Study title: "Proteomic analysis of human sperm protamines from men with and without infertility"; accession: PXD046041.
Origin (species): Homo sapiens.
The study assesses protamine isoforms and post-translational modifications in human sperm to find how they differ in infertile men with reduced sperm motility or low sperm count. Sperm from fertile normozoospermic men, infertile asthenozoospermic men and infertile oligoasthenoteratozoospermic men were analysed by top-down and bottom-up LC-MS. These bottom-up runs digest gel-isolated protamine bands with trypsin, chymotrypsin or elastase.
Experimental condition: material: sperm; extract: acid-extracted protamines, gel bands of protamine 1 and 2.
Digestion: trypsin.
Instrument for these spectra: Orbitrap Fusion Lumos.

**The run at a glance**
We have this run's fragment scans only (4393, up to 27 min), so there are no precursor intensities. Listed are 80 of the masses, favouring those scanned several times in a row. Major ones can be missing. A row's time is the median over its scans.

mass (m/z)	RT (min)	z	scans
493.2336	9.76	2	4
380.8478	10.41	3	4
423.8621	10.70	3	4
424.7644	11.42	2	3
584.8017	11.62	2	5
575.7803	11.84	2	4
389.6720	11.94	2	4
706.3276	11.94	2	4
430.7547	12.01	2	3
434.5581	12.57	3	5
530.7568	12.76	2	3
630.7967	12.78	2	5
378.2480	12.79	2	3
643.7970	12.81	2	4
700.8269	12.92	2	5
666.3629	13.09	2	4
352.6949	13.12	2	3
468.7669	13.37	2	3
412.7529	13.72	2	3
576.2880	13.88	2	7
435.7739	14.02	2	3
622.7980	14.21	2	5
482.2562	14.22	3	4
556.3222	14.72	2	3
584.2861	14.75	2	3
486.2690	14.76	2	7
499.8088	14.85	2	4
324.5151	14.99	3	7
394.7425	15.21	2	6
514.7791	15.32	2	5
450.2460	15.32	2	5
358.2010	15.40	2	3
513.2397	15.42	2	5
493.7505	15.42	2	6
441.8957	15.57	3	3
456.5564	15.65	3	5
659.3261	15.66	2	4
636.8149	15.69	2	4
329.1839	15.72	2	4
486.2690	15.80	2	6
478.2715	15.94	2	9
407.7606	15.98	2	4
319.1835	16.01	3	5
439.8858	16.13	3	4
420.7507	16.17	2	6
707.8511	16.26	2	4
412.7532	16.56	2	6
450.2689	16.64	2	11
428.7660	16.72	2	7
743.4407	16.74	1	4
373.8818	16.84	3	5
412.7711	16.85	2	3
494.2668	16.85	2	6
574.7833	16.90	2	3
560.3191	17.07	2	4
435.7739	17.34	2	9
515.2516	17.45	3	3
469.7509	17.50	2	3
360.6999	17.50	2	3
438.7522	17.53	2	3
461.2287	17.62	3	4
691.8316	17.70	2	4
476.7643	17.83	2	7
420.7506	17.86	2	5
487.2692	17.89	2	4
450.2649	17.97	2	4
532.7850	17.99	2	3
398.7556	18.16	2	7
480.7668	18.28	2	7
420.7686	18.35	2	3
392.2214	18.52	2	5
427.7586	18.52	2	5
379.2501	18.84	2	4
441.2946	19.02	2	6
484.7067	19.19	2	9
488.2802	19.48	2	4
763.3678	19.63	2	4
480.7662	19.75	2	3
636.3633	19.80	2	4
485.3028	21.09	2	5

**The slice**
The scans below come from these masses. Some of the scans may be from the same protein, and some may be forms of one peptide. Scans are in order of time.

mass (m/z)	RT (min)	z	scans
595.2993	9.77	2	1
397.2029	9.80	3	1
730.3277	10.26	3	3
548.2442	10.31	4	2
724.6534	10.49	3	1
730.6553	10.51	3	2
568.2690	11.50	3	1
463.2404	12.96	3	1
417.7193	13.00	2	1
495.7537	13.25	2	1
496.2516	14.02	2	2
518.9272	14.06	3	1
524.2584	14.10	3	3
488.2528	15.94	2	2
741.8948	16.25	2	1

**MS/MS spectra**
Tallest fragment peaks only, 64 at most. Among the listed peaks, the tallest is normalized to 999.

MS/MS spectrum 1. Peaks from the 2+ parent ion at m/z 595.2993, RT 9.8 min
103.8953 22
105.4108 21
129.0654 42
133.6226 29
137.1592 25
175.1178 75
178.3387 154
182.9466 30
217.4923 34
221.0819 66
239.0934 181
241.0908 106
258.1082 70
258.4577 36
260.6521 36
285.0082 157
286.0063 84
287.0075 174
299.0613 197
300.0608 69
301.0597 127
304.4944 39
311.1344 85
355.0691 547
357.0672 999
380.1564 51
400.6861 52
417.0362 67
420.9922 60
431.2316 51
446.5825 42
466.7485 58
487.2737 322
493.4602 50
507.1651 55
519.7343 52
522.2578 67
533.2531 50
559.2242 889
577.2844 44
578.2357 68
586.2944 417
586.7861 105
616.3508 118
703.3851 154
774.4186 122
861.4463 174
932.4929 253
Peak identities: 175.1178 (y1) | 258.1082 (b2) | 311.1344 (b3-H2O) | 431.2316 (y9^2+) | 466.7485 (y10^2+) | 522.2578 (y11-NH3^2+) | 586.2944 (p-H2O^2+) | 586.7861 (p-NH3^2+) | 616.3508 (y6) | 703.3851 (y7) | 774.4186 (y8) | 861.4463 (y9) | 932.4929 (y10)
First choice: EQASASGAQKGR
How sure: firm, 99%
From: Semenogelin-2 (SEMG2, Q02383)

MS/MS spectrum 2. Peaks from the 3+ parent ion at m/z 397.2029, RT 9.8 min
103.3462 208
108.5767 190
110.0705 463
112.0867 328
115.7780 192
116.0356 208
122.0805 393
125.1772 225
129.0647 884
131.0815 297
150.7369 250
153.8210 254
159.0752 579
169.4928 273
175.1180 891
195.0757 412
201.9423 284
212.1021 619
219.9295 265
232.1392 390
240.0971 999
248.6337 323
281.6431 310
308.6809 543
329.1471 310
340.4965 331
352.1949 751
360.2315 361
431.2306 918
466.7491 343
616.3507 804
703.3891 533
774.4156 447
The same neutral mass as scan 1, at another charge and at about the same time. Shared peaks include scan 1's y1, y6, y7, y8, y9^2+ and y10^2+.
Peak identities: 112.0867 (imm R-NH3) | 129.0647 (internal GA) | 131.0815 (internal AS-CO) | 159.0752 (internal AS) | 175.1180 (y1) | 232.1392 (y2) | 240.0971 (b2-H2O) | 308.6809 (y6^2+) | 329.1471 (b3) | 352.1949 (y7^2+) | 360.2315 (y3) | 431.2306 (y9^2+) | 466.7491 (y10^2+) | 616.3507 (y6) | 703.3891 (y7) | 774.4156 (y8)
First choice: EQASASGAQKGR
How sure: firm, 99%
From: Semenogelin-2 (SEMG2, Q02383)

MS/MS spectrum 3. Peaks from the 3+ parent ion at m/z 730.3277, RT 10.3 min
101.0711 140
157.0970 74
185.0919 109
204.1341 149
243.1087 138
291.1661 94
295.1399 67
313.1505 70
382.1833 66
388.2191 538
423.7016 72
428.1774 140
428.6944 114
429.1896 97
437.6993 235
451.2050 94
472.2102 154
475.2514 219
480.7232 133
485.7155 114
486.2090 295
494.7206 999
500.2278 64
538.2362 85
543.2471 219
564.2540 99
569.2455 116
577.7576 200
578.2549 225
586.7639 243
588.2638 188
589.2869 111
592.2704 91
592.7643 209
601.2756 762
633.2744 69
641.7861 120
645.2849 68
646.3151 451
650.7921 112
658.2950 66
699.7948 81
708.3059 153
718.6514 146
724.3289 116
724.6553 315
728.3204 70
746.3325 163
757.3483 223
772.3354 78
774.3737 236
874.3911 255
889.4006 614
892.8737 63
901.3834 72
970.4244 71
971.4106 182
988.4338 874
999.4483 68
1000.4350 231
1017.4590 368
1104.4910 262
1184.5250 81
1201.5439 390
Peak identities: 101.0711 (imm Q) | 157.0970 (internal PS-CO) | 185.0919 (internal PS) | 204.1341 (y2) | 243.1087 (b3) | 291.1661 (y3) | 295.1399 (internal PSQ-H2O) | 313.1505 (internal PSQ) | 388.2191 (y4) | 428.1774 (internal PSQD) | 428.6944 (b9-H2O^2+) | 429.1896 (b9-NH3^2+) | 437.6993 (b9^2+) | 451.2050 (b5) | 475.2514 (y5) | 485.7155 (b10-H2O^2+) | 486.2090 (b10-NH3^2+) | 494.7206 (b10^2+) | 500.2278 (y10-H2O^2+) | 543.2471 (b11^2+) | 577.7576 (b12-H2O^2+) | 578.2549 (b12-NH3^2+) | 586.7639 (b12^2+) | 588.2638 (b6) | 592.2704 (y12-H2O^2+) | 592.7643 (y12-NH3^2+) | 601.2756 (y12^2+) | 641.7861 (b13-H2O^2+) | 645.2849 (b7) | 646.3151 (y7) | 650.7921 (b13^2+) | 658.2950 (y13^2+) | 699.7948 (b14-NH3^2+) | 708.3059 (b14^2+) | 724.3289 (p-H2O^3+) | 724.6553 (p-NH3^3+) | 728.3204 (b8-H2O) | 746.3325 (b8) | 757.3483 (y8-NH3) | 772.3354 (b15^2+) | 774.3737 (y8) | 874.3911 (b9) | 889.4006 (y9) | 892.8737 (b18-NH3^2+) | 901.3834 (b18^2+) | 970.4244 (b10-H2O) | 971.4106 (b10-NH3) | 988.4338 (b10) | 999.4483 (y10-H2O) | 1000.4350 (y10-NH3) | 1017.4590 (y10) | 1104.4910 (y11) | 1184.5250 (y12-NH3) | 1201.5439 (y12)
First choice: GGQAHHGTQNPSQDQGNSPSGK
How sure: firm, 99%
From: Semenogelin-2 (SEMG2, Q02383)

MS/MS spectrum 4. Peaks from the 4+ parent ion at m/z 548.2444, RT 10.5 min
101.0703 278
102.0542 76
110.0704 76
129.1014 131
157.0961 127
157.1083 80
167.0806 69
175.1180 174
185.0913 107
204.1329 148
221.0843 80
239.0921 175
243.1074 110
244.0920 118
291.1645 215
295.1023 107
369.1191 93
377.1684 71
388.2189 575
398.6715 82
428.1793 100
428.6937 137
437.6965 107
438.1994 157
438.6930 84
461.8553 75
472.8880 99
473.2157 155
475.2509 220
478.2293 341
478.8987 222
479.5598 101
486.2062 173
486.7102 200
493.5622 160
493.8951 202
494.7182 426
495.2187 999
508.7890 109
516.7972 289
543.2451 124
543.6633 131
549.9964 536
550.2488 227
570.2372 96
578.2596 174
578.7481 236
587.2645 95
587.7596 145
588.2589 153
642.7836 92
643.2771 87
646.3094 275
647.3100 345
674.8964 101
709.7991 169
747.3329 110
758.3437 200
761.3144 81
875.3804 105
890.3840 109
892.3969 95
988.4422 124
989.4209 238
Compared with scan 3, this peptide measures about 0.99 Da heavier. Shared peaks include that scan's b9^2+, b10, b10^2+, b11^2+, y2, y3, y4 and y5. Shifted by that mass: scan 3's y9 to 890.3840.
Peak identities: 101.0703 (imm Q) | 110.0704 (imm H) | 129.1014 (y1-H2O) | 204.1329 (y2) | 243.1074 (b3) | 291.1645 (y3) | 388.2189 (y4) | 428.6937 (b9-H2O^2+) | 437.6965 (b9^2+) | 475.2509 (y5) | 486.2062 (b10-NH3^2+) | 486.7102 (b10-NH3^2+ isotope) | 494.7182 (b10^2+) | 543.2451 (b11^2+) | 588.2589 (b6) | 890.3840 (y9) | 988.4422 (b10)
First choice: GGQAHHGTQNPSQDQGN(deam)SPSGK
How sure: tentative, 60%
Alternative assignments: GGQAHHGTQNPSQDQ(deam)GNSPSGK (speculative, 30%)
From: Semenogelin-2 (SEMG2, Q02383)

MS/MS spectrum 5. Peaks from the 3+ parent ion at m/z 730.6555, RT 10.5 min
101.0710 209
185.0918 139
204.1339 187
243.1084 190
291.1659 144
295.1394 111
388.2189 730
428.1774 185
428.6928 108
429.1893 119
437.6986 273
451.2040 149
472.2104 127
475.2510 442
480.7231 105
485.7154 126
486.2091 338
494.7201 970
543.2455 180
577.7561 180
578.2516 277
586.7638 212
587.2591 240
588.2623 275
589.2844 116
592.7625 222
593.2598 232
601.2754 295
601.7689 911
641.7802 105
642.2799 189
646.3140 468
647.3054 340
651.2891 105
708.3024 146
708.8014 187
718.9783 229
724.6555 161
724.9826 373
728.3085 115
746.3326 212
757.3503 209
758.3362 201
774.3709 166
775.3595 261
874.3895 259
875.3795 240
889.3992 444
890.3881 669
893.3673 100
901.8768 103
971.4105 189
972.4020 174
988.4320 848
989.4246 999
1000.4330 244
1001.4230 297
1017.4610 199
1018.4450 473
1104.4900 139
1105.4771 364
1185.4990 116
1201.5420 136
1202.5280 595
Relative to scan 3, the neutral mass is about 0.98 Da heavier. The peaks in common include scan 3's b12^2+, y2, y3, y4, y5, y7, y8 and y9. Moved by the same mass, divided by the ion's charge: scan 3's b13^2+ to 651.2891, b14^2+ to 708.8014, b18^2+ to 901.8768, y10 to 1018.4450, y11 to 1105.4771.
Peak identities: 101.0710 (imm Q) | 185.0918 (internal PS) | 204.1339 (y2) | 243.1084 (b3) | 291.1659 (y3) | 388.2189 (y4) | 428.1774 (internal NPSQ(deam)) | 428.6928 (b9-H2O^2+) | 429.1893 (b9-NH3^2+) | 437.6986 (b9^2+) | 451.2040 (b5) | 475.2510 (y5) | 485.7154 (b10-H2O^2+) | 486.2091 (b10-NH3^2+) | 494.7201 (b10^2+) | 543.2455 (b11^2+) | 577.7561 (b12-H2O^2+) | 578.2516 (b12-NH3^2+) | 586.7638 (b12^2+) | 588.2623 (b6) | 592.7625 (y12-H2O^2+) | 593.2598 (y12-NH3^2+) | 601.7689 (y12^2+) | 642.2799 (b13-H2O^2+) | 646.3140 (y7) | 651.2891 (b13^2+) | 708.8014 (b14^2+) | 724.6555 (p-H2O^3+) | 724.9826 (p-NH3^3+) | 746.3326 (b8) | 757.3503 (y8-NH3) | 774.3709 (y8) | 874.3895 (b9) | 889.3992 (y9) | 893.3673 (b18-NH3^2+) | 901.8768 (b18^2+) | 971.4105 (b10-NH3) | 988.4320 (b10) | 1000.4330 (y10-H2O) | 1001.4230 (y10-NH3) | 1018.4450 (y10) | 1105.4771 (y11) | 1185.4990 (y12-NH3) | 1202.5280 (y12)
First choice: GGQAHHGTQNPSQ(deam)DQGNSPSGK
How sure: tentative, 60%
Alternative assignments: GGQAHHGTQNPSQDQ(deam)GNSPSGK (speculative, 20%); GGQAHHGTQNPSQDQGN(deam)SPSGK (speculative, 15%)
From: Semenogelin-2 (SEMG2, Q02383)

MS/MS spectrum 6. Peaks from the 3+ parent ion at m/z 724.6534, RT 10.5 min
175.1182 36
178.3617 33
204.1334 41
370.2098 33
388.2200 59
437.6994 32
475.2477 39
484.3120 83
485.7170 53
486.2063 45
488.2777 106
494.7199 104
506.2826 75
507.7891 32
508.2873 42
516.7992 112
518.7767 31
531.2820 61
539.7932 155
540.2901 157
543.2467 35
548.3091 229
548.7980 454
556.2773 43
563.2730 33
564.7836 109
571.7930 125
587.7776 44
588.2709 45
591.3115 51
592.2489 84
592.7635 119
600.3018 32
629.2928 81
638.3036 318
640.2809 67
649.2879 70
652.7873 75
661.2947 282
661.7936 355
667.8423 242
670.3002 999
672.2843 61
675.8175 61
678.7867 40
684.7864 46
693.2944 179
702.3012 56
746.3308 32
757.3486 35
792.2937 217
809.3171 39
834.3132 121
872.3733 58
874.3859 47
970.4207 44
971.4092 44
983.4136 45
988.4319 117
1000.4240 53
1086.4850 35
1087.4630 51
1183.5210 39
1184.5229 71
Against scan 3, this peptide measures about 17.02 Da lighter. Shared peaks include scan 3's b9, b9^2+, b10, b10^2+, b11^2+, y2, y4 and y5. Moved by the same mass: that scan's y7 to 629.2928, y8 to 757.3486, y9 to 872.3733, y10 to 1000.4240, y11 to 1087.4630.
Peak identities: 204.1334 (y2) | 370.2098 (y4-H2O) | 388.2200 (y4) | 437.6994 (b9^2+) | 475.2477 (y5) | 485.7170 (b10-H2O^2+) | 486.2063 (b10-NH3^2+) | 494.7199 (b10^2+) | 543.2467 (b11^2+) | 588.2709 (b6) | 592.7635 (y12^2+) | 629.2928 (y7) | 746.3308 (b8) | 757.3486 (y8) | 872.3733 (y9) | 874.3859 (b9) | 970.4207 (b10-H2O) | 971.4092 (b10-NH3) | 983.4136 (y10-NH3) | 988.4319 (b10) | 1000.4240 (y10) | 1087.4630 (y11) | 1184.5229 (y12)
First choice: GGQAHHGTQNPSQDQGN(-nh3)SPSGK
How sure: fair, 70%
Alternative assignments: none of these (speculative, 30%)
From: Semenogelin-2 (SEMG2, Q02383), if the peptide is right

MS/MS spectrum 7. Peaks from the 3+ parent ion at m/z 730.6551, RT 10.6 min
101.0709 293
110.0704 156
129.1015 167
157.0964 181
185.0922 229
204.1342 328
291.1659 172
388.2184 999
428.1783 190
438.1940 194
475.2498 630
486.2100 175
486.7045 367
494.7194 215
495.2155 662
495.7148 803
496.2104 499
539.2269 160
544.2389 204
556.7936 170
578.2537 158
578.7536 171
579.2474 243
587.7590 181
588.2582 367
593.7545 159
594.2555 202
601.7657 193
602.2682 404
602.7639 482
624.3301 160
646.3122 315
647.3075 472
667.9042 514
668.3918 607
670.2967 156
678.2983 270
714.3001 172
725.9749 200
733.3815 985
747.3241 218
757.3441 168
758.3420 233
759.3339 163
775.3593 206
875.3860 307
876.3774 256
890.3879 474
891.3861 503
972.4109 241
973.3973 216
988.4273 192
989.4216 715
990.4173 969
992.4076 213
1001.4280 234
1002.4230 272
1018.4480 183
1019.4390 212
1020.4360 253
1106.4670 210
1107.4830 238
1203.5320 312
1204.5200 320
Relative to scan 3, this peptide measures about 0.98 Da heavier. The peaks in common include scan 3's b6, b10, b10^2+, y2, y3, y4 and y5. Shifted by that mass, divided by the ion's charge: scan 3's y7 to 647.3075, y8 to 775.3593, y9 to 890.3879, y10 to 1018.4480, y12^2+ to 601.7657.
Peak identities: 101.0709 (imm Q) | 110.0704 (imm H) | 129.1015 (y1-H2O) | 204.1342 (y2) | 291.1659 (y3) | 388.2184 (y4) | 428.1783 (internal PSQD) | 475.2498 (y5) | 486.2100 (b10-NH3^2+) | 494.7194 (b10^2+) | 544.2389 (y11-H2O^2+) | 578.2537 (b12-NH3^2+) | 578.7536 (b12-NH3^2+ isotope) | 588.2582 (b6) | 601.7657 (y12^2+) | 647.3075 (y7) | 714.3001 (y14-NH3^2+) | 757.3441 (y8-H2O) | 758.3420 (y8-NH3) | 775.3593 (y8) | 890.3879 (y9) | 891.3861 (y9 isotope) | 988.4273 (b10) | 1001.4280 (y10-NH3) | 1002.4230 (y10-NH3 isotope) | 1018.4480 (y10)
First choice: GGQAHHGTQNPSQDQGN(deam)SPSGK
How sure: fair, 80%
Alternative assignments: GGQAHHGTQNPSQDQ(deam)GNSPSGK (speculative, 10%)
From: Semenogelin-2 (SEMG2, Q02383)

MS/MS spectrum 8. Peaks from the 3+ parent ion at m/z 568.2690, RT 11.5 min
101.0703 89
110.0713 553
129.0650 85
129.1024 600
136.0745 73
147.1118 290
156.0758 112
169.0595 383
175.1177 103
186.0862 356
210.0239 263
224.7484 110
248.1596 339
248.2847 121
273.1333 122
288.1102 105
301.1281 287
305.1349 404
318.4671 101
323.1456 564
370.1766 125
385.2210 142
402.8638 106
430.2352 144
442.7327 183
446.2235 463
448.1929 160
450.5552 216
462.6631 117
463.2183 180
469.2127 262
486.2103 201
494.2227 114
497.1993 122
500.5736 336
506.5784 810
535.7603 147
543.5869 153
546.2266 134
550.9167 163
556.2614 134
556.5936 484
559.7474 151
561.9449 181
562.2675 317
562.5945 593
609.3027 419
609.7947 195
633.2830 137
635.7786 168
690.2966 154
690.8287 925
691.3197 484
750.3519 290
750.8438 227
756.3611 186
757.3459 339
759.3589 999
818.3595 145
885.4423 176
Peak identities: 101.0703 (imm Q) | 110.0713 (imm H) | 129.1024 (y1-H2O) | 136.0745 (imm Y) | 147.1118 (y1) | 169.0595 (b2-NH3) | 186.0862 (b2) | 248.1596 (y2) | 273.1333 (internal HY-CO) | 301.1281 (internal HY) | 305.1349 (b3-H2O) | 323.1456 (b3) | 370.1766 (y6-H2O^2+) | 385.2210 (y3) | 486.2103 (b4) | 506.5784 (y12^3+) | 535.7603 (y9^2+) | 562.2675 (p-H2O^3+) | 562.5945 (p-NH3^3+) | 609.3027 (y10^2+) | 633.2830 (b5) | 690.2966 (b6) | 690.8287 (y11^2+) | 750.3519 (y12-H2O^2+) | 750.8438 (y12-NH3^2+) | 757.3459 (y6) | 759.3589 (y12^2+) | 818.3595 (b7) | 885.4423 (y7)
First choice: GQHYFGQKDQQ(deam)HTK
How sure: tentative, 50%
Alternative assignments: GQHYFGQKDQ(deam)QHTK (tentative, 45%)
From: Semenogelin-2 (SEMG2, Q02383)

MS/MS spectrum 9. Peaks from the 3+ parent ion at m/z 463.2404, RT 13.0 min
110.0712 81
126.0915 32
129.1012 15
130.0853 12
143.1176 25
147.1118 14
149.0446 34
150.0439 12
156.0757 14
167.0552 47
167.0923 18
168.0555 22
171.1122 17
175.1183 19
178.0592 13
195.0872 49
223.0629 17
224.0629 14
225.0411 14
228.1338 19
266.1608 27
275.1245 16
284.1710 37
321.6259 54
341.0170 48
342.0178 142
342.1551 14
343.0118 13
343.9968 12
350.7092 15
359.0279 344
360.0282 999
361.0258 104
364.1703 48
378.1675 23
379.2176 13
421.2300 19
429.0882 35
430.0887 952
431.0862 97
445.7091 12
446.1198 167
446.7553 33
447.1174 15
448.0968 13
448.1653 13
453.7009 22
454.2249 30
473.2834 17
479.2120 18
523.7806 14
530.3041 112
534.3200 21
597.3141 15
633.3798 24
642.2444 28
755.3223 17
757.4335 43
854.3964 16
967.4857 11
Peak identities: 110.0712 (imm H) | 129.1012 (y1-H2O) | 130.0853 (y1-NH3) | 147.1118 (y1) | 167.0923 (a2) | 195.0872 (b2) | 266.1608 (y2-H2O) | 284.1710 (y2) | 321.6259 (b5^2+) | 342.1551 (b3) | 378.1675 (b6^2+) | 421.2300 (y3) | 479.2120 (b4) | 523.7806 (y8^2+) | 597.3141 (y9^2+) | 633.3798 (y5) | 642.2444 (b5) | 755.3223 (b6) | 854.3964 (b7) | 967.4857 (b8)
First choice: GHFHM(diox)IVIHHK
How sure: tentative, 40%
Alternative assignments: none of these (tentative, 60%)
From: Semenogelin-2 (SEMG2, Q02383), if the peptide is right

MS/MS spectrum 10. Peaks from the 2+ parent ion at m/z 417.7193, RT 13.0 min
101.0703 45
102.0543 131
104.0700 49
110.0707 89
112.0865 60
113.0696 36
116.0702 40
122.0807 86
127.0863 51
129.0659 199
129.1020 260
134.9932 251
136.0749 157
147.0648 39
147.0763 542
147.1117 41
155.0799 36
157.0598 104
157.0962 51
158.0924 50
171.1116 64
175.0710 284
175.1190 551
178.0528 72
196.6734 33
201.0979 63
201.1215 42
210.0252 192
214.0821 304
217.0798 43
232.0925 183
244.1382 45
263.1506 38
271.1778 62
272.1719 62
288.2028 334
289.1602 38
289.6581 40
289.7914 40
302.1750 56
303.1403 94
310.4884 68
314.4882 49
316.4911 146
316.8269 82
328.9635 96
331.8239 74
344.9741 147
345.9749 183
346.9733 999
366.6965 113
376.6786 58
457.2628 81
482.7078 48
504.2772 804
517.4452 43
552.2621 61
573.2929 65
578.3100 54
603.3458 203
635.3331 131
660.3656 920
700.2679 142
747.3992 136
Peak identities: 102.0543 (imm E) | 112.0865 (imm R-NH3) | 129.1020 (internal GV-CO) | 147.0763 (a2) | 157.0598 (b2-H2O) | 157.0962 (internal GV) | 158.0924 (y1-NH3) | 175.0710 (b2) | 175.1190 (y1) | 214.0821 (b3-H2O) | 217.0798 (internal SE) | 232.0925 (b3) | 271.1778 (y2-NH3) | 288.2028 (y2) | 302.1750 (y5^2+) | 504.2772 (y4) | 603.3458 (y5) | 660.3656 (y6) | 747.3992 (y7)
First choice: SSGVSEIR
How sure: firm, 99%
From: Heat shock protein beta-1 (HSPB1, P04792)

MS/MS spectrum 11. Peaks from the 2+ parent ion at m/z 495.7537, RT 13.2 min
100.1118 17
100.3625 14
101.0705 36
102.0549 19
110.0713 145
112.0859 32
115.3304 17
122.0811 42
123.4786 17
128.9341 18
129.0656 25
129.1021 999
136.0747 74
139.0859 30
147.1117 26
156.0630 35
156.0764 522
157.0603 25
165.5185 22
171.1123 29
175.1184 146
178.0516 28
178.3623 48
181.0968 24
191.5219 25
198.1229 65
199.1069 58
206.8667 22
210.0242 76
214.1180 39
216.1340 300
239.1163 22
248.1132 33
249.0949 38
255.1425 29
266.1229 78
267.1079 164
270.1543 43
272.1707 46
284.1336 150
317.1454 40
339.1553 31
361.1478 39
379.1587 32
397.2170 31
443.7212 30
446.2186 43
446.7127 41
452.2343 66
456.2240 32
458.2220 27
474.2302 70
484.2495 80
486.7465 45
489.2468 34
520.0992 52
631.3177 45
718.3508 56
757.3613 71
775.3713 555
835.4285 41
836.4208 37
Peak identities: 101.0705 (imm Q) | 110.0713 (imm H) | 156.0764 (y1) | 198.1229 (b2-H2O) | 199.1069 (b2-NH3) | 216.1340 (b2) | 255.1425 (b3-H2O) | 266.1229 (y2-H2O) | 267.1079 (y2-NH3) | 284.1336 (y2) | 379.1587 (internal GSFS) | 397.2170 (y3) | 443.7212 (y8-NH3^2+) | 452.2343 (y8^2+) | 484.2495 (y4) | 486.7465 (p-H2O^2+) | 489.2468 (b5-H2O) | 631.3177 (y5) | 718.3508 (y6) | 757.3613 (y7-H2O) | 775.3713 (y7) | 835.4285 (b8)
First choice: SKGSFSIQH
How sure: firm, 99%
From: Semenogelin-2 (SEMG2, Q02383)

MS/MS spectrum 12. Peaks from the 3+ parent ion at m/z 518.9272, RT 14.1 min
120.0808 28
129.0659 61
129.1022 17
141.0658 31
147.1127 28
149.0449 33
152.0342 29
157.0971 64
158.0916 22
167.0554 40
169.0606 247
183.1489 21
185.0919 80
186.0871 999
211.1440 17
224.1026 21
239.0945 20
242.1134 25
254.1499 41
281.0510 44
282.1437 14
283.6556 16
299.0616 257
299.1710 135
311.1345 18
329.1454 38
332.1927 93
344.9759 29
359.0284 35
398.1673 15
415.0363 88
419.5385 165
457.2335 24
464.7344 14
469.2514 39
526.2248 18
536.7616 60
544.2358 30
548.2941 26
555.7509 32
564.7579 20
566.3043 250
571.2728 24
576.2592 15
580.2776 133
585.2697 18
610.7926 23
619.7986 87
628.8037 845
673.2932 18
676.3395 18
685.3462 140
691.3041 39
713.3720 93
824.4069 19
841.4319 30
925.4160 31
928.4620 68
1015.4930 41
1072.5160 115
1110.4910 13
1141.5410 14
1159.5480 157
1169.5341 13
Peak identities: 120.0808 (imm F) | 129.1022 (y1-H2O) | 147.1127 (y1) | 157.0971 (internal PS-CO) | 158.0916 (a2) | 169.0606 (b2-NH3) | 183.1489 (internal LP-CO) | 185.0919 (internal PS) | 186.0871 (b2) | 211.1440 (internal LP) | 224.1026 (internal PSG-H2O) | 242.1134 (internal PSG) | 282.1437 (b3-NH3) | 283.6556 (y5^2+) | 299.1710 (b3) | 329.1454 (internal PSGS) | 332.1927 (y3) | 419.5385 (y12^3+) | 457.2335 (y13^3+) | 464.7344 (y8^2+) | 469.2514 (y4) | 536.7616 (y10^2+) | 544.2358 (internal PSGSSQ) | 566.3043 (y5) | 571.2728 (y11-H2O^2+) | 580.2776 (y11^2+) | 619.7986 (y12-H2O^2+) | 628.8037 (y12^2+) | 676.3395 (y13-H2O^2+) | 685.3462 (y13^2+) | 713.3720 (y6) | 824.4069 (y7-NH3) | 841.4319 (y7) | 928.4620 (y8) | 1015.4930 (y9) | 1072.5160 (y10) | 1141.5410 (y11-H2O) | 1159.5480 (y11)
First choice: GQLPSGSSQFPHGQK
How sure: firm, 99%
From: Semenogelin-2 (SEMG2, Q02383)

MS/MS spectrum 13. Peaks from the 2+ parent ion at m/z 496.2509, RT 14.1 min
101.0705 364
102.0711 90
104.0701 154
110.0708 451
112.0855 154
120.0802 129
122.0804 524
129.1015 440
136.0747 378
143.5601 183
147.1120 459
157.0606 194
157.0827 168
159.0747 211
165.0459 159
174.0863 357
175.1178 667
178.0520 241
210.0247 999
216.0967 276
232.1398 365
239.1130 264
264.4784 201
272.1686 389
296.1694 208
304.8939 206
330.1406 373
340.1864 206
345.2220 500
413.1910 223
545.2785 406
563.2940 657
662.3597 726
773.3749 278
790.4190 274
Peak identities: 101.0705 (imm Q) | 112.0855 (imm R-NH3) | 174.0863 (a2) | 175.1178 (y1) | 232.1398 (y2) | 330.1406 (b3) | 345.2220 (y3) | 545.2785 (y4-H2O) | 563.2940 (y4) | 662.3597 (y5) | 790.4190 (y6)
First choice: NSQVW(diox)LGR
How sure: good, 90%
From: Kallikrein-2 (KLK2, P20151)

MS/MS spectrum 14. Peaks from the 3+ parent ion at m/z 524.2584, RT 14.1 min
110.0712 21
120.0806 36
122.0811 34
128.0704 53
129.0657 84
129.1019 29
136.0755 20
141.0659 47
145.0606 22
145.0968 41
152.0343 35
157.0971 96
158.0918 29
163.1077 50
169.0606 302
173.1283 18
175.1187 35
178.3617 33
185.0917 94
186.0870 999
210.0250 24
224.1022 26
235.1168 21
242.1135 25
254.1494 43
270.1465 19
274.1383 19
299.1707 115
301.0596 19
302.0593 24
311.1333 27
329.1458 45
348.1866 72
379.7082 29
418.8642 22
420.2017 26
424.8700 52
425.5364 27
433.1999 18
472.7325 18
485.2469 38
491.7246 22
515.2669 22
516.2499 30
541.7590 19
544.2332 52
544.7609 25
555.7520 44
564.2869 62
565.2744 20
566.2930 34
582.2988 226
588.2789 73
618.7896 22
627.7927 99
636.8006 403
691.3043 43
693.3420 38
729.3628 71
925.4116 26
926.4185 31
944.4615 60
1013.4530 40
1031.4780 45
Peak identities: none made
First choice: unknown

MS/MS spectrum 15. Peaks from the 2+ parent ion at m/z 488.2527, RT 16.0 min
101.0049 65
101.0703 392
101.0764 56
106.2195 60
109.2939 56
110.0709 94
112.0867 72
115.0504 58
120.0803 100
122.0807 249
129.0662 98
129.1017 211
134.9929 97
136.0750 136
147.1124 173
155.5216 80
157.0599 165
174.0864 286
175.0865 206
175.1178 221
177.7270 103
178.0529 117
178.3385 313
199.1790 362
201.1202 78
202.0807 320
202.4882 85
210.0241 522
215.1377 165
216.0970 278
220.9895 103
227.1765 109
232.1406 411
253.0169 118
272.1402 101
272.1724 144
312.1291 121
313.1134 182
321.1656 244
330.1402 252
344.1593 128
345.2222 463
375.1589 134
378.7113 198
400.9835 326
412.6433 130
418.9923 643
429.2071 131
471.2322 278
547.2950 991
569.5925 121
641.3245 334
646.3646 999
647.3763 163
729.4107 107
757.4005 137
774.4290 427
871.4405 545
Against scan 13, the neutral mass is about 16.00 Da lighter. Shared peaks include that scan's b3, y1, y2 and y3. Shifted by that mass: scan 13's y4 to 547.2950, y5 to 646.3646, y6 to 774.4290.
Peak identities: 101.0703 (imm Q) | 112.0867 (imm R-NH3) | 174.0864 (a2) | 175.1178 (y1) | 202.0807 (b2) | 232.1406 (y2) | 312.1291 (b3-H2O) | 313.1134 (b3-NH3) | 330.1402 (b3) | 345.2222 (y3) | 429.2071 (b4) | 547.2950 (y4) | 646.3646 (y5) | 757.4005 (y6-NH3) | 774.4290 (y6)
First choice: NSQVW(ox)LGR
How sure: good, 90%
From: Kallikrein-2 (KLK2, P20151)

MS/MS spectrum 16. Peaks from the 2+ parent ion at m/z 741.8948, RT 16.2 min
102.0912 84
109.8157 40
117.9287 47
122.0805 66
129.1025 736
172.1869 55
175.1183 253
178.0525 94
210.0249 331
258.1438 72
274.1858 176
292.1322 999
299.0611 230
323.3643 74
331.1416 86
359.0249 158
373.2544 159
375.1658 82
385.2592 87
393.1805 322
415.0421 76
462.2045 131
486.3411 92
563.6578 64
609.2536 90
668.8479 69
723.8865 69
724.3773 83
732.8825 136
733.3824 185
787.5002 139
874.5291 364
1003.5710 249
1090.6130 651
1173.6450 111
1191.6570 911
Peak identities: 175.1183 (y1) | 274.1858 (y2) | 292.1322 (b2) | 373.2544 (y3) | 375.1658 (b3-H2O) | 393.1805 (b3) | 462.2045 (b4-H2O) | 486.3411 (y4) | 609.2536 (b5) | 732.8825 (p-H2O^2+) | 733.3824 (p-NH3^2+) | 787.5002 (y7) | 874.5291 (y8) | 1003.5710 (y9) | 1090.6130 (y10) | 1173.6450 (y11-H2O) | 1191.6570 (y11)
First choice: M(diox)KTSESSTILVVR
How sure: tentative, 50%
Alternative assignments: none of these (tentative, 50%)
From: Sperm protein associated with the nucleus on the X chromosome B1 (SPANXB1, Q9NS25) (or a close relative), if the peptide is right

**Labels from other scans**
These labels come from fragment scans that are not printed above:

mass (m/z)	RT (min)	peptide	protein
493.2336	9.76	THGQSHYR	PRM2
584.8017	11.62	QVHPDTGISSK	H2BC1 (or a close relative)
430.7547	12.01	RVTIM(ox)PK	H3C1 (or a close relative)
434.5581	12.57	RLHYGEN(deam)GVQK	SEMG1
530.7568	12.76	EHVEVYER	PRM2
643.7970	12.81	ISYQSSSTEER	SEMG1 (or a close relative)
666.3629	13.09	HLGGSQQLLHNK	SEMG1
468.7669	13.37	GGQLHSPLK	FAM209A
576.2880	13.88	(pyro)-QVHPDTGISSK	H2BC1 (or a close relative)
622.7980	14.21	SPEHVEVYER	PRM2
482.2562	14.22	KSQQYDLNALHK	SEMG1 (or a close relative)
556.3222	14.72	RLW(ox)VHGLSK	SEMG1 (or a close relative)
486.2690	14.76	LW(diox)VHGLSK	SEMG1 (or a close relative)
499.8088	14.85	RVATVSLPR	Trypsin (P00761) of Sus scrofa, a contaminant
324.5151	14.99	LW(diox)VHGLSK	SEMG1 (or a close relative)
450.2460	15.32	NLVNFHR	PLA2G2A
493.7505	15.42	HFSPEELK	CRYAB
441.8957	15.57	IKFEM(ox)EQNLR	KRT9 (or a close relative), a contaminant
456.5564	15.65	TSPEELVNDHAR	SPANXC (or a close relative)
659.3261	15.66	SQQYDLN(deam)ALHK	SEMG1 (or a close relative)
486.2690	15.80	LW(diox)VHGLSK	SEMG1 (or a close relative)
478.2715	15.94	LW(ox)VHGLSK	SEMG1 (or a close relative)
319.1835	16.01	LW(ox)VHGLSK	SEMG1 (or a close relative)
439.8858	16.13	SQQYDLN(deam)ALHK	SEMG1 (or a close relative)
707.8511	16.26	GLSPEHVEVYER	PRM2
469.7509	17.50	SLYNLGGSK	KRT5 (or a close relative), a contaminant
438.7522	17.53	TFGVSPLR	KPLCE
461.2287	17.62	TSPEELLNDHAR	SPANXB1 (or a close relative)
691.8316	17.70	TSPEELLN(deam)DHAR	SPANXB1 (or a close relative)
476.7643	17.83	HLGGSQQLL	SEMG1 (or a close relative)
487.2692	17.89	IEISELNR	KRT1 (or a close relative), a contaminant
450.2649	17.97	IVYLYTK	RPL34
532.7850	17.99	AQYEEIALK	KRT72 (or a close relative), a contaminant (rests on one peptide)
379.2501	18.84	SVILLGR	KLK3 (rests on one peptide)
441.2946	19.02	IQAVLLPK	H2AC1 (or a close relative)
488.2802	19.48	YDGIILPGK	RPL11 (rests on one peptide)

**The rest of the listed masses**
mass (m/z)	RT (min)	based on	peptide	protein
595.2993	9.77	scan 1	EQASASGAQKGR	SEMG2
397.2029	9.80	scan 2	EQASASGAQKGR	SEMG2
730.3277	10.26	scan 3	GGQAHHGTQNPSQDQGNSPSGK	SEMG2
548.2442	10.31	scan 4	GGQAHHGTQNPSQDQGN(deam)SPSGK (site uncertain)	SEMG2
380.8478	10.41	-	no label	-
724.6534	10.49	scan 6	GGQAHHGTQNPSQDQGN(-nh3)SPSGK (uncertain)	SEMG2, if the peptide is right
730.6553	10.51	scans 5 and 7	GGQAHHGTQNPSQDQGN(deam)SPSGK (site uncertain)	SEMG2
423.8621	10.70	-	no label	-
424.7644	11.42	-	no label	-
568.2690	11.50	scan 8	GQHYFGQKDQQ(deam)HTK (site uncertain)	SEMG2
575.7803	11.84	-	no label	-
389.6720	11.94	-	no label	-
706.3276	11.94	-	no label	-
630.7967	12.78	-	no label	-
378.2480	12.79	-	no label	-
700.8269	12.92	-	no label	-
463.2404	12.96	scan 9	GHFHM(diox)IVIHHK (only a guess)	SEMG2, if the peptide is right
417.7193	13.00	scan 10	SSGVSEIR	HSPB1
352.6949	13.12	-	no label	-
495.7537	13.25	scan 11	SKGSFSIQH	SEMG2
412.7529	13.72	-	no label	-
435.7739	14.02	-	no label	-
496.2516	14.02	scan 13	NSQVW(diox)LGR	KLK2
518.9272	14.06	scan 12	GQLPSGSSQFPHGQK	SEMG2
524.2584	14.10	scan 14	no label	-
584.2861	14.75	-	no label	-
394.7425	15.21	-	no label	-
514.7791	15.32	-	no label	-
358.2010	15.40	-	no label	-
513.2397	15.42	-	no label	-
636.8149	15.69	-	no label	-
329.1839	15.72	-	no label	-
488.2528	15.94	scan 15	NSQVW(ox)LGR	KLK2
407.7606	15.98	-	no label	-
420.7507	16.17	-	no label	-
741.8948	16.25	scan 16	M(diox)KTSESSTILVVR (uncertain)	SPANXB1 (or a close relative), if the peptide is right
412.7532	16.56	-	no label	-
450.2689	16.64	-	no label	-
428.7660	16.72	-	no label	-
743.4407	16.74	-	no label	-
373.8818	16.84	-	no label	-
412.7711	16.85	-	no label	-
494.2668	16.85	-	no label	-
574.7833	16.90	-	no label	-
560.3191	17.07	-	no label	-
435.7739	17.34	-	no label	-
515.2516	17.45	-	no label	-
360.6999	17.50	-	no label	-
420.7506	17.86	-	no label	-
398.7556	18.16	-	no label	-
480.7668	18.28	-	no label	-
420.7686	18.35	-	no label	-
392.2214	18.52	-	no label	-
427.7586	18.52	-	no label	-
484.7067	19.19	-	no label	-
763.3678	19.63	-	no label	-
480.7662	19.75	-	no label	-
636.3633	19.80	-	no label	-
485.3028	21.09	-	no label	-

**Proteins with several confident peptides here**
- Scans 1, 2, 3, 4, 5, 7, 8, 11 and 12: 5 peptides of Semenogelin-2 (SEMG2, Q02383). These scans cover residues 30-67, 132-153 and 174-185 of its 582 residues. Scans 6 and 9 may belong here too.